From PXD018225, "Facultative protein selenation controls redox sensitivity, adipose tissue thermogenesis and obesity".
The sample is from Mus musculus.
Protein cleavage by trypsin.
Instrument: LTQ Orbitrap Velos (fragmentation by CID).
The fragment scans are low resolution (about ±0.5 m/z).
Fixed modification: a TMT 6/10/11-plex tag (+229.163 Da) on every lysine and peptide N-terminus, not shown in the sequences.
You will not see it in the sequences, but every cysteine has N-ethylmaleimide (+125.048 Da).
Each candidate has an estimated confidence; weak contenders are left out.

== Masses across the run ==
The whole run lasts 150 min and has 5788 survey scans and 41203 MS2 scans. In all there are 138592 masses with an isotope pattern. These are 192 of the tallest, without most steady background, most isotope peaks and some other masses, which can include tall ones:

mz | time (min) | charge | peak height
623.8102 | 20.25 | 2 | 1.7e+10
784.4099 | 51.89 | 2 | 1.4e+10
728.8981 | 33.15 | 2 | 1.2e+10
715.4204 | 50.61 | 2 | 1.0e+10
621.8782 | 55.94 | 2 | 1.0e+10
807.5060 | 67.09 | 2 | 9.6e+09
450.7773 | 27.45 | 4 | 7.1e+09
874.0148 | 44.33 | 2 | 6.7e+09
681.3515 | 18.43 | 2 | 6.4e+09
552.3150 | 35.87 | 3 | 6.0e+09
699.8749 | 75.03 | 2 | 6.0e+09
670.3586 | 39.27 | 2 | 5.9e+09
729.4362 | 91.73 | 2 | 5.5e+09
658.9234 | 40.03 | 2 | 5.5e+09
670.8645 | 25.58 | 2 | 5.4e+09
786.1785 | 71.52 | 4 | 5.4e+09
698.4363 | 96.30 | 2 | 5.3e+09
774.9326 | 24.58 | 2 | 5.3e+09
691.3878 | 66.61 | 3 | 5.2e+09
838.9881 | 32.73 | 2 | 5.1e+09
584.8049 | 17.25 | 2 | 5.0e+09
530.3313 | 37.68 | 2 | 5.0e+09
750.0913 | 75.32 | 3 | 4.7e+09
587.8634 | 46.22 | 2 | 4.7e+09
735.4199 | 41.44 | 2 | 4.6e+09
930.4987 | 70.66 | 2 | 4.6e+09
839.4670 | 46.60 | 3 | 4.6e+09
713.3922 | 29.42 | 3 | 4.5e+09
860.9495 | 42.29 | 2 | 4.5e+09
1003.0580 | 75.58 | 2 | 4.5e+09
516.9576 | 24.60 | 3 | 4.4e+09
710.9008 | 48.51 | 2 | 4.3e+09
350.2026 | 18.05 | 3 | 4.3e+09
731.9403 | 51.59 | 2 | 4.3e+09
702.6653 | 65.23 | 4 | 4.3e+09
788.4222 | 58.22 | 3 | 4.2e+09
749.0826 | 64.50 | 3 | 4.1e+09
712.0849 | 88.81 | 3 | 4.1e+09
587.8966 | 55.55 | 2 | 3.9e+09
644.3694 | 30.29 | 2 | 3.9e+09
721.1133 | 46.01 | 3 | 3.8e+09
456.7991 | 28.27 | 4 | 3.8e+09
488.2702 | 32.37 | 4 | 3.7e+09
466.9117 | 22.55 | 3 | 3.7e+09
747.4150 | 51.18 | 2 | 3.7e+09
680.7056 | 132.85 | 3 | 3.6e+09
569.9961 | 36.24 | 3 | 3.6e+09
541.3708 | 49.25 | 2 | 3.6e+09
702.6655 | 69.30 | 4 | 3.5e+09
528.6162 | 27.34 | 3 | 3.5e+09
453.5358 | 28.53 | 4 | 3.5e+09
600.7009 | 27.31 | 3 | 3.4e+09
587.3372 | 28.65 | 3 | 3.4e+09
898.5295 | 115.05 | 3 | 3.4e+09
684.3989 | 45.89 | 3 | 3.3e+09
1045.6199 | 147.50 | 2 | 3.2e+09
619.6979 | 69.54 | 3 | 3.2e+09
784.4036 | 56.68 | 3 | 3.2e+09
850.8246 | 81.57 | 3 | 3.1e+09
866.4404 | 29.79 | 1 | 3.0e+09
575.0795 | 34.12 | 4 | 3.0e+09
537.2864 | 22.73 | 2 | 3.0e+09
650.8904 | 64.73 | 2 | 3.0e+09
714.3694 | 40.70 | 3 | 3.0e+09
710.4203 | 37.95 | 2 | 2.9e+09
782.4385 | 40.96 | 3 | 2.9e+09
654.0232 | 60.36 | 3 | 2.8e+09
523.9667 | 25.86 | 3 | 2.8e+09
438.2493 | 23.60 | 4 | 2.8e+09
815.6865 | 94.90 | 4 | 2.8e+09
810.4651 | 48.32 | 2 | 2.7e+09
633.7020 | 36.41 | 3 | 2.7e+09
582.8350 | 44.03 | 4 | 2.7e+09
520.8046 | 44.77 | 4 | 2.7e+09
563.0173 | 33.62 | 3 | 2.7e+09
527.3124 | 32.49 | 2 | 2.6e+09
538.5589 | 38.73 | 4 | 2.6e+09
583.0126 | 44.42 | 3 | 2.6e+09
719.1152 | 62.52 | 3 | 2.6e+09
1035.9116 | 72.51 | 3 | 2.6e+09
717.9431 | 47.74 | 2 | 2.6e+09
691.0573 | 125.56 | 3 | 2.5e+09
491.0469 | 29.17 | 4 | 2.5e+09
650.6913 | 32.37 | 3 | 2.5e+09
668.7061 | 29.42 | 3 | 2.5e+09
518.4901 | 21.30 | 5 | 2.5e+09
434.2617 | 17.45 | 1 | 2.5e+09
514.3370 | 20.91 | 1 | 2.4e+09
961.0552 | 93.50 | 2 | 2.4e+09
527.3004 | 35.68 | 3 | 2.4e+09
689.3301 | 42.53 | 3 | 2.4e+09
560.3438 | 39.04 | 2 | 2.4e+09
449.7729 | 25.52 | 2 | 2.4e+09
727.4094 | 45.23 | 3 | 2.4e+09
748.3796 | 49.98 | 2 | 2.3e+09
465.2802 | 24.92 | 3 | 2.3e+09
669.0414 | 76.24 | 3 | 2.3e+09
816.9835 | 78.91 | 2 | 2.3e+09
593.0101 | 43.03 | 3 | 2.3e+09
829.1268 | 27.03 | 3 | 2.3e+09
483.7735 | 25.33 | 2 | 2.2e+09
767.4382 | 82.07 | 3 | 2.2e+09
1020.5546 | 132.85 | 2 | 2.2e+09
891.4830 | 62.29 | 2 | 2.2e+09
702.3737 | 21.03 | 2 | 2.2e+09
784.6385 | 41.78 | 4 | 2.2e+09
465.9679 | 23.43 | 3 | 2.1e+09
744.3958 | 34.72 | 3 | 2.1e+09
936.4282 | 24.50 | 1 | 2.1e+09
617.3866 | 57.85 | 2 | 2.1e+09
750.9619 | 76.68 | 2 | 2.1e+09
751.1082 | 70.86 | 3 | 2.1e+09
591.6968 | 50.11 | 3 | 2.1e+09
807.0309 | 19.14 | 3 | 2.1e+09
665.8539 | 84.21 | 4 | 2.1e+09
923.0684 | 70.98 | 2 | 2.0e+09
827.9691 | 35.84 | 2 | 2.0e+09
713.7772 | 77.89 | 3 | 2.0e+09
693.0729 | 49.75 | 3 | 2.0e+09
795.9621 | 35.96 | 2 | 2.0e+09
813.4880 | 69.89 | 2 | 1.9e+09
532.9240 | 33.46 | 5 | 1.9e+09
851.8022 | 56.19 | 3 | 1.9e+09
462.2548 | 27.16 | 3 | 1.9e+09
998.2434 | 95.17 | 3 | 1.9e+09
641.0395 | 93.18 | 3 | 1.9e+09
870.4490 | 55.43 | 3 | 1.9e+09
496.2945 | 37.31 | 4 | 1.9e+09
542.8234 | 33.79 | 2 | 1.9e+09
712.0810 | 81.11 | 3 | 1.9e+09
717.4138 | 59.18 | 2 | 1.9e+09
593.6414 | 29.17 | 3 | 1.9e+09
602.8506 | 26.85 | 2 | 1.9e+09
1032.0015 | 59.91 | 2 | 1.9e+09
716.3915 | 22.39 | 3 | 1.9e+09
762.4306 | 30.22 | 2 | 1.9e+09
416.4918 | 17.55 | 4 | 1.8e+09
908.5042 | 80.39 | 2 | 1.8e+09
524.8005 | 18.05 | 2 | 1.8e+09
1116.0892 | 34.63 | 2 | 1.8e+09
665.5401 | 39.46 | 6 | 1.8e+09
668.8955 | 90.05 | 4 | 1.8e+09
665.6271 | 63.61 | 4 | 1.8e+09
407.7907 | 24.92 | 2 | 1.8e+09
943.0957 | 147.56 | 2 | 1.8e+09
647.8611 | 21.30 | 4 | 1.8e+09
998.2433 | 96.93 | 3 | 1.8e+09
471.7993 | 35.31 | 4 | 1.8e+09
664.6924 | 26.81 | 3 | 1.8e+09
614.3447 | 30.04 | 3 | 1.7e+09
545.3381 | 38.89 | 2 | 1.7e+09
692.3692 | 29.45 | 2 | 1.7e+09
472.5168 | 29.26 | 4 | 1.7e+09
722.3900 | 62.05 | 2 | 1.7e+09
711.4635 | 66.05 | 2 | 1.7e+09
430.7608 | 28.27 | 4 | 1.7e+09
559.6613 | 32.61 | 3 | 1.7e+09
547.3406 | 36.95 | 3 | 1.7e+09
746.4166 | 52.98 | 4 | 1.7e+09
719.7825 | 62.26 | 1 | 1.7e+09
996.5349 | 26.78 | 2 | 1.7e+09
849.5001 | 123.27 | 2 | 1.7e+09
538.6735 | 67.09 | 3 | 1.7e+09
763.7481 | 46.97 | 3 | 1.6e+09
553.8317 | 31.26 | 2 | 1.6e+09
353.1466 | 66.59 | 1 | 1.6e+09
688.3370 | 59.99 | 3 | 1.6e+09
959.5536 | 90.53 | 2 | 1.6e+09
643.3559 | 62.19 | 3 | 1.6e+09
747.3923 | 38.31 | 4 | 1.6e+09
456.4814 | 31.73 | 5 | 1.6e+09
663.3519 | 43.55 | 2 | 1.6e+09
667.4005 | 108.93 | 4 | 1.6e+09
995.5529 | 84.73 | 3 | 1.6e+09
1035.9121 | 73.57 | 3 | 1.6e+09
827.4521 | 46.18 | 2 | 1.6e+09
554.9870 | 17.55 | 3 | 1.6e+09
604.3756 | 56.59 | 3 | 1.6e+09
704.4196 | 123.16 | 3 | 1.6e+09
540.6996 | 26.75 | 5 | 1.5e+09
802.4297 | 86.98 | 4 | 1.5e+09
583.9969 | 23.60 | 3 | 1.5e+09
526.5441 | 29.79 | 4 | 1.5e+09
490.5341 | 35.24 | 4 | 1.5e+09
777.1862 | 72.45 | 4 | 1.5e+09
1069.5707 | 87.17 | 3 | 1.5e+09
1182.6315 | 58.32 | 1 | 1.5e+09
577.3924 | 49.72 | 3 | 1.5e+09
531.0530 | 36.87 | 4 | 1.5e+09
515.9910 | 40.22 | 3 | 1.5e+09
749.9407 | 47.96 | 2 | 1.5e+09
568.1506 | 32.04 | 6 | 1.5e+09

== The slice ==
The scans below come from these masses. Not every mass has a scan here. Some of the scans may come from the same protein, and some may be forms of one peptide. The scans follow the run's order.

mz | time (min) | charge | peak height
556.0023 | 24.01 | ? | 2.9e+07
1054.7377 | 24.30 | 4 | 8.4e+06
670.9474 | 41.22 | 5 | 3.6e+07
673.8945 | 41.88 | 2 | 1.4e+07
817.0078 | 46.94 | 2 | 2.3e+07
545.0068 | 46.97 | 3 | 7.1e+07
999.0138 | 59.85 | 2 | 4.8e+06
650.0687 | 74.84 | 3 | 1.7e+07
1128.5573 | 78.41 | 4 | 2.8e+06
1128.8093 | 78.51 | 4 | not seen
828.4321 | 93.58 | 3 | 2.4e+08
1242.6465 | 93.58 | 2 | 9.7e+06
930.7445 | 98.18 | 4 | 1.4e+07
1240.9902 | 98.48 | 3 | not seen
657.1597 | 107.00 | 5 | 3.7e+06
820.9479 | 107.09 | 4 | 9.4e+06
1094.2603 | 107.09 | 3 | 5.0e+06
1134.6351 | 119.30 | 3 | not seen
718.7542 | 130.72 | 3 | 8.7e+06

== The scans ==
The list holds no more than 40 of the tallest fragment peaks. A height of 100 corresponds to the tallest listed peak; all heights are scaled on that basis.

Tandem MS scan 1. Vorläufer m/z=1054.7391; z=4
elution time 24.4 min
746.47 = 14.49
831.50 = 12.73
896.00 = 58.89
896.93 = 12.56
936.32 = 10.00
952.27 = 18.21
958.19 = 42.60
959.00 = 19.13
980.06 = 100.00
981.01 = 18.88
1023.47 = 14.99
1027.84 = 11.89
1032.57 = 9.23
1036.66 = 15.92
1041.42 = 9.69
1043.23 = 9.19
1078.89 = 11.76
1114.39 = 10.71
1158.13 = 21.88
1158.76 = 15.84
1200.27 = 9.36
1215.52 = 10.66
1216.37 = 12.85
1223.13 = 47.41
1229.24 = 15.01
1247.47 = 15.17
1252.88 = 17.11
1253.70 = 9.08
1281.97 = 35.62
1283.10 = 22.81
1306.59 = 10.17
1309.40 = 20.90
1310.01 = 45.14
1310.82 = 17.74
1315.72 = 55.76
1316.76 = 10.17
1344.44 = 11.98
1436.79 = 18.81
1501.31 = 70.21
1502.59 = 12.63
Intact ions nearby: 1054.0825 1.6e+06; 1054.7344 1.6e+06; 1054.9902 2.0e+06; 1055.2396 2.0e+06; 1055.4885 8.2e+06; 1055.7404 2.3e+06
Sequences that fit:
1. KWENEEEEEEPAPTSAEGEGNAEGPDAEAGSASTPR 0.90
Protein: Voltage-gated hydrogen channel 1 (Hvcn1, Q3U2S8)
Ion assignments: 746.47 y8+, 1215.52 y13+, 831.50 b9++, 896.00 b10++, 980.06 b12++, 1158.13 b16++, 1315.72 b19++, 1436.79 b22++, 1501.31 b23++, 1344.44 b20++ or y14+

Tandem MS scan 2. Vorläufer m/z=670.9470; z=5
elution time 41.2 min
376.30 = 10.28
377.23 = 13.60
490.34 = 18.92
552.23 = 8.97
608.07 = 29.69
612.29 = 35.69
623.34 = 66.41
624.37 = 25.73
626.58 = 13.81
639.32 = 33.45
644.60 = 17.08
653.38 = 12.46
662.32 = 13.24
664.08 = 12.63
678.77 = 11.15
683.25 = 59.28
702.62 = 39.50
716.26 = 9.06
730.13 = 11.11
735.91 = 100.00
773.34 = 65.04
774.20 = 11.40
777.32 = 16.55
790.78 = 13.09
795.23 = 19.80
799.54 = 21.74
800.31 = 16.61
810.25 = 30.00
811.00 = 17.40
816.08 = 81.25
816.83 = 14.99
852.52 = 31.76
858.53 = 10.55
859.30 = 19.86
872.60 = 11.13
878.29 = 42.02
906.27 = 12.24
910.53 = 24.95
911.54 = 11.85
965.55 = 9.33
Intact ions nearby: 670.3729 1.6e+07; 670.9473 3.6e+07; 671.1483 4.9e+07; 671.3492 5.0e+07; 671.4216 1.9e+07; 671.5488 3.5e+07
Sequences that fit: unidentified

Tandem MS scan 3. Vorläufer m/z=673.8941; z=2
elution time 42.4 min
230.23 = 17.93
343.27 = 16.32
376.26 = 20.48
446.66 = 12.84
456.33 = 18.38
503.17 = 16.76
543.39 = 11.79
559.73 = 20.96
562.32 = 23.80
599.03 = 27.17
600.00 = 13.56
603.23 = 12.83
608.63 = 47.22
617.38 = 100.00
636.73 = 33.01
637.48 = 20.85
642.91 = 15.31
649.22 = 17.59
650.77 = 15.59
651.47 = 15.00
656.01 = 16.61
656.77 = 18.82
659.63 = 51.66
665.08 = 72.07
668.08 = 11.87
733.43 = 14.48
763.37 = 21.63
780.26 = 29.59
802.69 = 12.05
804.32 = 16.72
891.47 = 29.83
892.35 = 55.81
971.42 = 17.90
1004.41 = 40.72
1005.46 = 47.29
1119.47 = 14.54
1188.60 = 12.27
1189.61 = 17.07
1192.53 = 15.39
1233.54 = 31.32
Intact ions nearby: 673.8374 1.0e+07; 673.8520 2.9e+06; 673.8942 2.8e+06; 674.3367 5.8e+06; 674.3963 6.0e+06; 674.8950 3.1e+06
Sequences that fit:
1. ILSACEK 0.70
Protein: Coatomer subunit alpha (Copa, Q8CIE6), if the peptide is right
Ion assignments: 376.26 y1+, 733.43 y3+, 804.32 y4+, 891.47 y5+, 446.66 y5++, 1004.41 y6+, 503.17 y6++, 343.27 b1+, 456.33 b2+, 543.39 b3+, 971.42 b6+, 665.08 precursor-H2O++

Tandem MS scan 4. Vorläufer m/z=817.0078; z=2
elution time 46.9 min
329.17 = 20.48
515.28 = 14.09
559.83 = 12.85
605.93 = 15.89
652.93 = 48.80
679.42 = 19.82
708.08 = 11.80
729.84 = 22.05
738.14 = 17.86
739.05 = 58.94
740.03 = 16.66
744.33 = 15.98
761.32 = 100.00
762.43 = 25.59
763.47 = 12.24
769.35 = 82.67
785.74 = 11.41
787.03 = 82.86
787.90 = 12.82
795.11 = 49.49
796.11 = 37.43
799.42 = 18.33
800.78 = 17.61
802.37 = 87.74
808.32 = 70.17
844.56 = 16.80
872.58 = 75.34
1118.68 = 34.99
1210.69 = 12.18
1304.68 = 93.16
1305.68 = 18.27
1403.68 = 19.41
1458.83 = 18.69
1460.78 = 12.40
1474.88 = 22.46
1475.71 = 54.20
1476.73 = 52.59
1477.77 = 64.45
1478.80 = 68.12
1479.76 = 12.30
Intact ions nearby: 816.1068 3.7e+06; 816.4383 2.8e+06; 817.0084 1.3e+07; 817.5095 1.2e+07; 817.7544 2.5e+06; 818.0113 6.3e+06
Sequences that fit:
1. VWKPQLFTR 0.99
Protein: Large ribosomal subunit protein bL28m (Mrpl28, Q9D1B9)
Ion assignments: 761.32 y6+, 1118.68 y7+, 559.83 y7++, 1304.68 y8+, 652.93 y8++, 329.17 b1+, 515.28 b2+, 872.58 b3+, 1210.69 b6+, 605.93 b6++, 679.42 b7++, 1458.83 b8+, 729.84 b8++, 744.33 y6-NH3+, 844.56 a3+, 808.32 precursor-H2O++, 762.43 y6+ M+1, 1305.68 y8+ M+1

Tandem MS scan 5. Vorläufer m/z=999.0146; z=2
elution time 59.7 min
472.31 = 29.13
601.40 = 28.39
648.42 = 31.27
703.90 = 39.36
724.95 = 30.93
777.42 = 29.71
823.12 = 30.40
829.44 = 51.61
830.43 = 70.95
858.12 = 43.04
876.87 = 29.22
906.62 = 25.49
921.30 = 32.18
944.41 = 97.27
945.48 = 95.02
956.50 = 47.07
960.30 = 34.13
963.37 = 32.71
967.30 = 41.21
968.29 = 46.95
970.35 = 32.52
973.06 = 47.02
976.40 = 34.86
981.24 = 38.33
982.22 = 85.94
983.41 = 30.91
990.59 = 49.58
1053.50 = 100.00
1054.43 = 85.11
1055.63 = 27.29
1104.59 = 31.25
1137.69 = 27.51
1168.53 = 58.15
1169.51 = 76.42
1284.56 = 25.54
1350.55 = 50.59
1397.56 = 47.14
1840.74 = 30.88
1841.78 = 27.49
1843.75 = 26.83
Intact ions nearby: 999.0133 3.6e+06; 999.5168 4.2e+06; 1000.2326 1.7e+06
Sequences that fit:
1. LEELDDFEEGSQK 0.99
Protein: VPS35 endosomal protein-sorting factor-like (Vps35l, Q8BWQ6)
Ion assignments: 648.42 y4+, 777.42 y5+, 906.62 y6+, 1053.50 y7+, 1168.53 y8+, 472.31 b2+, 601.40 b3+, 829.44 b5+, 944.41 b6+, 1054.43 y7+ M+1

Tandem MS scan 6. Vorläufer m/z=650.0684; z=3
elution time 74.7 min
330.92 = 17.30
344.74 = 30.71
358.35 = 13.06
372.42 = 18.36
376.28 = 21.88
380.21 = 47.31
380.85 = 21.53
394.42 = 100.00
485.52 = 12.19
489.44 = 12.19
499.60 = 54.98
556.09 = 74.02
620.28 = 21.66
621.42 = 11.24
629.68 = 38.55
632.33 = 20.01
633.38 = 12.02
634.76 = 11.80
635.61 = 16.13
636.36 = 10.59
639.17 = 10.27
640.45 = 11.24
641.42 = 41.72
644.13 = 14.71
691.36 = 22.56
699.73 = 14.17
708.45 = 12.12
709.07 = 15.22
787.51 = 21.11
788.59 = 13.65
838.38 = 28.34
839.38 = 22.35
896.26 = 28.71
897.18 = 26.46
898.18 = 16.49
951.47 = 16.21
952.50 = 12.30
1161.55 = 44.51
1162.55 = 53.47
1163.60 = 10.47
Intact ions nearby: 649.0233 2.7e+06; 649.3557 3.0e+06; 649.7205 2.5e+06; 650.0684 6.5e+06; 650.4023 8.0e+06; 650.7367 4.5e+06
Sequences that fit:
1. KTVPLLFASMVQR 0.99
Protein: Long-chain fatty acid transport protein 4 (Slc27a4, Q91VE0)
Ion assignments: 620.28 y5+, 691.36 y6+, 838.38 y7+, 951.47 y8+, 1161.55 y10+, 344.74 b2++, 787.51 b3+, 394.42 b3++, 499.60 b5++, 556.09 b6++, 629.68 b7++, 708.45 b9++, 644.13 precursor-H2O+++, 621.42 y5+ M+1, 788.59 b3+ M+1, 952.50 y8+ M+1

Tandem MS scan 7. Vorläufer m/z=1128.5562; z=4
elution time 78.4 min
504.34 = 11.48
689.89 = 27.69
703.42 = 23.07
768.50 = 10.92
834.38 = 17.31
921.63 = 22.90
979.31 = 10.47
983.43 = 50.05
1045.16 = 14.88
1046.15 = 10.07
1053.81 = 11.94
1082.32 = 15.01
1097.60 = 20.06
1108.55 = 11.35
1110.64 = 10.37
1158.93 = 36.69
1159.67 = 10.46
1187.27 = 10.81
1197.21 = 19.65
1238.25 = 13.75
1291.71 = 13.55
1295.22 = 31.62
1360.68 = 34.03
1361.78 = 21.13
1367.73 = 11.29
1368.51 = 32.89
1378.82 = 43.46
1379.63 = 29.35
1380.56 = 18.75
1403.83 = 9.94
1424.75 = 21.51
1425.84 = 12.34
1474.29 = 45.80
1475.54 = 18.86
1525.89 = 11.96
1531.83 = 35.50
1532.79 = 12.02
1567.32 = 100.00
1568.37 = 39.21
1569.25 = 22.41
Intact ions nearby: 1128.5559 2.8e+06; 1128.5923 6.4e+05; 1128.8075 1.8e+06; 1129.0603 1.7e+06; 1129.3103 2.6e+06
Sequences that fit:
1. VDTGVILEEGELKDDGEDSEMQVDAPSDSSAMAQQK 0.90
Protein: Cleavage and polyadenylation specificity factor subunit 2 (Cpsf2, O35218)
Ion assignments: 504.34 y2+, 703.42 y4+, 834.38 y5+, 1378.82 y11+, 689.89 y11++, 921.63 b13++, 979.31 b14++, 1187.27 b18++, 1295.22 b20++, 1360.68 b21++, 1424.75 b22++, 1474.29 b23++, 1531.83 b24++, 1567.32 b25++, 1379.63 y11+ M+1

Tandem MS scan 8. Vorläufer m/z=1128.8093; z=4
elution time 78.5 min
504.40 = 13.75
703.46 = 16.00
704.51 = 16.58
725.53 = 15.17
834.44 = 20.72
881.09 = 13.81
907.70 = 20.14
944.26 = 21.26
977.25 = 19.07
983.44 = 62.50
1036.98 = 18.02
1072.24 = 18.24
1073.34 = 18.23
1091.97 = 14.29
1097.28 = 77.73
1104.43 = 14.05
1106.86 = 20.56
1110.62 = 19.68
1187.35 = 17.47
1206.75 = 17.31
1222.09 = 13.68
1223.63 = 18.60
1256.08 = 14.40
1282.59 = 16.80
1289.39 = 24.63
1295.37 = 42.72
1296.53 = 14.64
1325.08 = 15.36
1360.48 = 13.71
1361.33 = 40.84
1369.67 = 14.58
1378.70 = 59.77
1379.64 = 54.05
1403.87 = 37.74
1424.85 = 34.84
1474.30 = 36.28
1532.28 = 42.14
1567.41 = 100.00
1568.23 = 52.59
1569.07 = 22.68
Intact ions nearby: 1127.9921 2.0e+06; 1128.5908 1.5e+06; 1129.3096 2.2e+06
Sequences that fit:
1. VDTGVILEEGELKDDGEDSEMQVDAPSDSSAMAQQK picked at isotope +1 0.90
Protein: Cleavage and polyadenylation specificity factor subunit 2 (Cpsf2, O35218)
Ion assignments: 504.40 y2+, 703.46 y4+, 834.44 y5+, 1378.70 y11+, 725.53 y12++, 1036.98 b15++, 1187.35 b18++, 1295.37 b20++, 1424.85 b22++, 1474.30 b23++, 1567.41 b25++, 1222.09 b19-NH3++ or b19-H2O++, 1360.48 b21++ or y11-H2O+, 1379.64 y11+ M+1

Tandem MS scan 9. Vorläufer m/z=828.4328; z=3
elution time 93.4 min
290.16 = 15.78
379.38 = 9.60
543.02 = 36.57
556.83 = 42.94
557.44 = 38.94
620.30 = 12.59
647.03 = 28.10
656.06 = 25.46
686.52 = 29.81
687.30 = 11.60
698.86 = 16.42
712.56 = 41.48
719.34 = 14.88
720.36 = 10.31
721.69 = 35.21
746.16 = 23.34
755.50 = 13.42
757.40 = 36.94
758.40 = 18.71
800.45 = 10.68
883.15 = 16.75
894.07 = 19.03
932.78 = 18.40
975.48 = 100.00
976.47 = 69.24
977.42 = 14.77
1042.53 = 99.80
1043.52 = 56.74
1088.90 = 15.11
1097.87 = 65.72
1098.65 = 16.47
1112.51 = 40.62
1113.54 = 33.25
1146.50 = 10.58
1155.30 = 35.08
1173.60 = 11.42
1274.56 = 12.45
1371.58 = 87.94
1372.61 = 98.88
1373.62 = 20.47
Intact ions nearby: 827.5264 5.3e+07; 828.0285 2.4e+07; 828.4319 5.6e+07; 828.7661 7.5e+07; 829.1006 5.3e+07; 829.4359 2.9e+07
Sequences that fit:
1. GVNWAAFHPTMPLIVSGADDR 0.99
Protein: Coatomer subunit alpha (Copa, Q8CIE6)
Ion assignments: 290.16 y2+, 620.30 y6+, 719.34 y7+, 1042.53 y10+, 1173.60 y11+, 1274.56 y12+, 1371.58 y13+, 686.52 y13++, 757.40 b5+, 379.38 b5++, 975.48 b7+, 1112.51 b8+, 556.83 b8++, 656.06 b10++, 721.69 b11++, 883.15 b14++, 932.78 b15++, 1097.87 b19++, 1155.30 b20++, 647.03 b10-H2O++, 712.56 b11-H2O++, 800.45 a6+, 1146.50 b20-NH3++ or b20-H2O++, 758.40 b5+ M+1, 976.47 b7+ M+1, 1043.52 y10+ M+1, 1113.54 b8+ M+1

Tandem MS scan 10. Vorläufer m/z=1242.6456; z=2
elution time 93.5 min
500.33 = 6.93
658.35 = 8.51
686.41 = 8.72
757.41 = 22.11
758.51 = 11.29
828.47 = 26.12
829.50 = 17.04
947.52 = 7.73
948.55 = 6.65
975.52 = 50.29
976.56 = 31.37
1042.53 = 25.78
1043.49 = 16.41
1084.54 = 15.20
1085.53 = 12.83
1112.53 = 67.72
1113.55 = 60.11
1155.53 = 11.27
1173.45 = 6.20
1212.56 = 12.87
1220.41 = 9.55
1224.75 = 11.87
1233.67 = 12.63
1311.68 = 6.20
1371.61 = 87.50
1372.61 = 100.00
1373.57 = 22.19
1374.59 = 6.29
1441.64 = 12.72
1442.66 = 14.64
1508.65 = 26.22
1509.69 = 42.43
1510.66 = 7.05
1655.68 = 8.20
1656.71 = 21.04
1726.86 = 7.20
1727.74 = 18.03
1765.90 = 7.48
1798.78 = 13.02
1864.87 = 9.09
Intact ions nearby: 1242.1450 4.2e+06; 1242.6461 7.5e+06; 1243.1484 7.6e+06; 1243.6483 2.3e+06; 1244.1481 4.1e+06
Sequences that fit:
1. GVNWAAFHPTMPLIVSGADDR picked at isotope +1 0.90
Protein: Coatomer subunit alpha (Copa, Q8CIE6)
Ion assignments: 1042.53 y10+, 1173.45 y11+, 1371.61 y13+, 1508.65 y14+, 1655.68 y15+, 1726.86 y16+, 500.33 b3+, 686.41 b4+, 757.41 b5+, 828.47 b6+, 975.52 b7+, 1112.53 b8+, 1441.64 b11+, 1155.53 y11-H2O+, 658.35 a4+, 947.52 a7+, 1084.54 a8+, 758.51 b5+ M+1, 829.50 b6+ M+1, 976.56 b7+ M+1, 1043.49 y10+ M+1, 1113.55 b8+ M+1

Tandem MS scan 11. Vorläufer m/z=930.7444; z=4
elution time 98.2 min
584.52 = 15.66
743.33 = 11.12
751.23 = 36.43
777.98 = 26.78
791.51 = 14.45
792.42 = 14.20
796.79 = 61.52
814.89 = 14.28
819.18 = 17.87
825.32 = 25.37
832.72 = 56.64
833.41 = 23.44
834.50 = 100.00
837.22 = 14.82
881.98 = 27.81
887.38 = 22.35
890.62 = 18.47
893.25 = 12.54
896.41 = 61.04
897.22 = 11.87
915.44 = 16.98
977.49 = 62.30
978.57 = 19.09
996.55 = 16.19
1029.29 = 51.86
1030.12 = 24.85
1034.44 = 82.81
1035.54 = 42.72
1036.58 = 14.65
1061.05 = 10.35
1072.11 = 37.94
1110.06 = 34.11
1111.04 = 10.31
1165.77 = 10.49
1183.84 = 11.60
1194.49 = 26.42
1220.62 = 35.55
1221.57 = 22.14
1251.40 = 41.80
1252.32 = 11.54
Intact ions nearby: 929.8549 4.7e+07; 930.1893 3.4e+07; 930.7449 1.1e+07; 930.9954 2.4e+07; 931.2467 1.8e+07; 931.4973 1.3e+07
Sequences that fit:
1. ERVEDVPIPVHYPPESQQGLWGGEGLILGYR 0.90
Protein: Large ribosomal subunit protein bL28m (Mrpl28, Q9D1B9)
Ion assignments: 791.51 y7+, 977.49 y9+, 1034.44 y10+, 1220.62 y11+, 1029.29 y19++, 743.33 b4+, 584.52 b8++, 751.23 b11++, 832.72 b12++, 1165.77 b18++, 1194.49 b19++, 796.79 b19+++, 834.50 b20+++, 896.41 b21+++, 915.44 b22+++, 978.57 y9+ M+1, 1035.54 y10+ M+1, 1221.57 y11+ M+1

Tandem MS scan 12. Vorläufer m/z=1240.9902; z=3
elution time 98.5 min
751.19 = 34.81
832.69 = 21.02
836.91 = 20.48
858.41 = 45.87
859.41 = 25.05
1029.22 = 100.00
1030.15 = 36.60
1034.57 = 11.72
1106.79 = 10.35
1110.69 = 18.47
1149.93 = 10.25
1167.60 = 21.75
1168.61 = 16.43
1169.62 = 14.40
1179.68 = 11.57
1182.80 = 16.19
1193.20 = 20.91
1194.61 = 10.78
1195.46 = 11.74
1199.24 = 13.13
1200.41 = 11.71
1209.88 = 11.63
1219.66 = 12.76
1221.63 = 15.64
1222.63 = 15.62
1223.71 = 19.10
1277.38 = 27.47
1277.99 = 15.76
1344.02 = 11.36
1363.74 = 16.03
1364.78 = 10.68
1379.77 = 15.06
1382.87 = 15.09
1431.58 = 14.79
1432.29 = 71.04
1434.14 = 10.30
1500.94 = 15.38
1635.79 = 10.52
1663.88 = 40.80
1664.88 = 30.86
Sequences that fit:
1. ERVEDVPIPVHYPPESQQGLWGGEGLILGYR picked at isotope +1 0.55
Protein: Large ribosomal subunit protein bL28m (Mrpl28, Q9D1B9), if the peptide is right
Ion assignments: 1034.57 y10+, 1029.22 y19++, 1110.69 y20++, 1277.38 y23++, 1431.58 y26++, 858.41 b5+, 1167.60 b8+, 1363.74 b10+, 1500.94 b11+, 751.19 b11++, 1663.88 b12+, 832.69 b12++, 1194.61 b19++, 1344.02 b21++, 1182.80 b30+++, 1219.66 y22-H2O++, 859.41 b5+ M+1, 1168.61 b8+ M+1, 1364.78 b10+ M+1, 1664.88 b12+ M+1

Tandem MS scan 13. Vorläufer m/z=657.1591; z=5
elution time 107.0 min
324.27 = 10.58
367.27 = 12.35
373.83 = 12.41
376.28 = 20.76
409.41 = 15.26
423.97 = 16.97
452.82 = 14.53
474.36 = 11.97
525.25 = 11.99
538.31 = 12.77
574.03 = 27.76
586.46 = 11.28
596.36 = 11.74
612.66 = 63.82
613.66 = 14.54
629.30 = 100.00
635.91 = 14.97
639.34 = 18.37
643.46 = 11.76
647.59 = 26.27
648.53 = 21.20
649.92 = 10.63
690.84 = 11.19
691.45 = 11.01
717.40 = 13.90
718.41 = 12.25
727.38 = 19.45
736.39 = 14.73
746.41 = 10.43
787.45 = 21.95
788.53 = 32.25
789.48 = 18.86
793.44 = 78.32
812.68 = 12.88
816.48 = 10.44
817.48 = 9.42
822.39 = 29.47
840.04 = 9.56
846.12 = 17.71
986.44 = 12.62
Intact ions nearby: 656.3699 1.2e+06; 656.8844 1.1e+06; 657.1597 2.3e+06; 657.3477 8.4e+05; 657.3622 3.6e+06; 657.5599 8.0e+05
Sequences that fit:
1. AGM(ox)AAVASPISNCDLESFAQTLKK picked at isotope +1 0.85
Protein: Long-chain fatty acid transport protein 4 (Slc27a4, Q91VE0)
Ion assignments: 376.28 y1+, 367.27 y2++, 423.97 y3++, 474.36 y4++, 574.03 y6++, 793.44 y16+++, 822.39 y17+++, 846.12 y18+++, 746.41 b6+, 629.30 b5-H2O+, 647.59 y7++ or b5+

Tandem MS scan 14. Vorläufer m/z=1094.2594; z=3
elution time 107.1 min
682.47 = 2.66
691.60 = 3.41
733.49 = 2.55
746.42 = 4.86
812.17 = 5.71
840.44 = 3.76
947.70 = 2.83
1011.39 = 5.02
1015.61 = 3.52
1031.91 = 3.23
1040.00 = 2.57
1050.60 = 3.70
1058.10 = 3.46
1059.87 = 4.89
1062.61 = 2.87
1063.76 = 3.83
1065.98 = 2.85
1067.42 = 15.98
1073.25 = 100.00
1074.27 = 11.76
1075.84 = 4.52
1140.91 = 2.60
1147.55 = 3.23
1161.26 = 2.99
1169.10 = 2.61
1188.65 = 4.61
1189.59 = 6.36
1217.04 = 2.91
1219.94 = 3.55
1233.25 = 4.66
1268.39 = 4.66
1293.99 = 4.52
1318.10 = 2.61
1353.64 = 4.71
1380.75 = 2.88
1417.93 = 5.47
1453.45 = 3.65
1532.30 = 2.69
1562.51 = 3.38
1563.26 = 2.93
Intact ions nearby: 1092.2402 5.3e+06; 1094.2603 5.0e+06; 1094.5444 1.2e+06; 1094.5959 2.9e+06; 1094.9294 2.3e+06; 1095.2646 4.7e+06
Sequences that fit:
1. AGM(ox)AAVASPISNCDLESFAQTLKK 0.99
Protein: Long-chain fatty acid transport protein 4 (Slc27a4, Q91VE0)
Ion assignments: 733.49 y2+, 947.70 y4+, 1075.84 y5+, 1293.99 y7+, 812.17 y10++, 1140.91 y15++, 1268.39 y18++, 746.42 b6+

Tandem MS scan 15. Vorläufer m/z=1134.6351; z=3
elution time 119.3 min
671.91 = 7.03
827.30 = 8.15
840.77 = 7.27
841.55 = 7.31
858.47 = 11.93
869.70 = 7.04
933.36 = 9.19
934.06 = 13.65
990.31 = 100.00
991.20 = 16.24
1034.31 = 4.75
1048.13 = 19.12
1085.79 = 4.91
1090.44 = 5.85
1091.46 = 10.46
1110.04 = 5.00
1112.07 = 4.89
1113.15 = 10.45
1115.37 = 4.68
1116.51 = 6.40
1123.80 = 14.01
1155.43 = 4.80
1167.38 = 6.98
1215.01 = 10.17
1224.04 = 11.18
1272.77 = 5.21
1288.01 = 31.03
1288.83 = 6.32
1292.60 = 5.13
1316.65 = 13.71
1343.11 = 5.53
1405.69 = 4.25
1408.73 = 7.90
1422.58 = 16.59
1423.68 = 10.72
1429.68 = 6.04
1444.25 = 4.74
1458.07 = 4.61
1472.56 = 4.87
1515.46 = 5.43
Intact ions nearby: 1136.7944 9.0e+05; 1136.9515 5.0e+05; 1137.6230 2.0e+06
Sequences that fit: unknown

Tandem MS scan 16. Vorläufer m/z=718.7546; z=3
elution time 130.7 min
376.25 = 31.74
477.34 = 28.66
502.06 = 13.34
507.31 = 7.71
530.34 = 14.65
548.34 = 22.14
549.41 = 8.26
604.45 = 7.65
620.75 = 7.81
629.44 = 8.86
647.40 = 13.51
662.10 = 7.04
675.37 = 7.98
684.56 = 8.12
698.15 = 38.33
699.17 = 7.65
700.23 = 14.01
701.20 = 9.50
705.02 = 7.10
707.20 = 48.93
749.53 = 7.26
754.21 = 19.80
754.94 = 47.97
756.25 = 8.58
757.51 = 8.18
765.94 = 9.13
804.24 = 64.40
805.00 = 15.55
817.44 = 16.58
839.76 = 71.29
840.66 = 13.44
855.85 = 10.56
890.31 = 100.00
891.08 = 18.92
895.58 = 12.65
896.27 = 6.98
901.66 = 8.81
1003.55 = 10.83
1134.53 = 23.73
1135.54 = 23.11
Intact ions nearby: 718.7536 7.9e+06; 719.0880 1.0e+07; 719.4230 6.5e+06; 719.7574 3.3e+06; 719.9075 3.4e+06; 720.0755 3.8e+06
Sequences that fit: not identified

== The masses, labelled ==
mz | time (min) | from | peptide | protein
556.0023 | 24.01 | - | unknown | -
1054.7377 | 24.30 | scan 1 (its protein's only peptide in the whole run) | KWENEEEEEEPAPTSAEGEGNAEGPDAEAGSASTPR | Hvcn1 (rests on one peptide)
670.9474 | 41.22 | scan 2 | unknown | -
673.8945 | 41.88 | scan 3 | ILSACEK (uncertain) | Copa, if the peptide is right
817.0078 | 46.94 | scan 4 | VWKPQLFTR | Mrpl28
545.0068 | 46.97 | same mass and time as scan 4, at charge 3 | VWKPQLFTR | Mrpl28
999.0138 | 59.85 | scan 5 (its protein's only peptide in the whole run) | LEELDDFEEGSQK | Vps35l (rests on one peptide)
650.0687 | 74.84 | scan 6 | KTVPLLFASMVQR | Slc27a4
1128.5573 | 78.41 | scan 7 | VDTGVILEEGELKDDGEDSEMQVDAPSDSSAMAQQK | Cpsf2
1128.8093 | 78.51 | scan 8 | VDTGVILEEGELKDDGEDSEMQVDAPSDSSAMAQQK picked at isotope +1 | Cpsf2
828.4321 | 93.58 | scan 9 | GVNWAAFHPTMPLIVSGADDR | Copa
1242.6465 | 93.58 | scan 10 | GVNWAAFHPTMPLIVSGADDR picked at isotope +1 | Copa
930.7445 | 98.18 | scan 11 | ERVEDVPIPVHYPPESQQGLWGGEGLILGYR | Mrpl28
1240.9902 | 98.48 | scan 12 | ERVEDVPIPVHYPPESQQGLWGGEGLILGYR picked at isotope +1 (uncertain) | Mrpl28, if the peptide is right
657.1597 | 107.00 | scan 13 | AGM(ox)AAVASPISNCDLESFAQTLKK picked at isotope +1 | Slc27a4
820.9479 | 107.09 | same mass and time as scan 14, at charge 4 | AGM(ox)AAVASPISNCDLESFAQTLKK | Slc27a4
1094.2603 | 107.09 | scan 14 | AGM(ox)AAVASPISNCDLESFAQTLKK | Slc27a4
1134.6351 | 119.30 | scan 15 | unknown | -
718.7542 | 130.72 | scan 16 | unknown | -

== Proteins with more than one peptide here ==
- Scans 4 and 11: 2 peptides of Large ribosomal subunit protein bL28m (Mrpl28, Q9D1B9). These scans cover residues 60-90 and 104-112 of its 257 residues. Scan 12 may belong here too.
- Scans 6, 13 and 14: 2 peptides of Long-chain fatty acid transport protein 4 (Slc27a4, Q91VE0). These scans cover residues 74-86 and 548-571 of its 643 residues.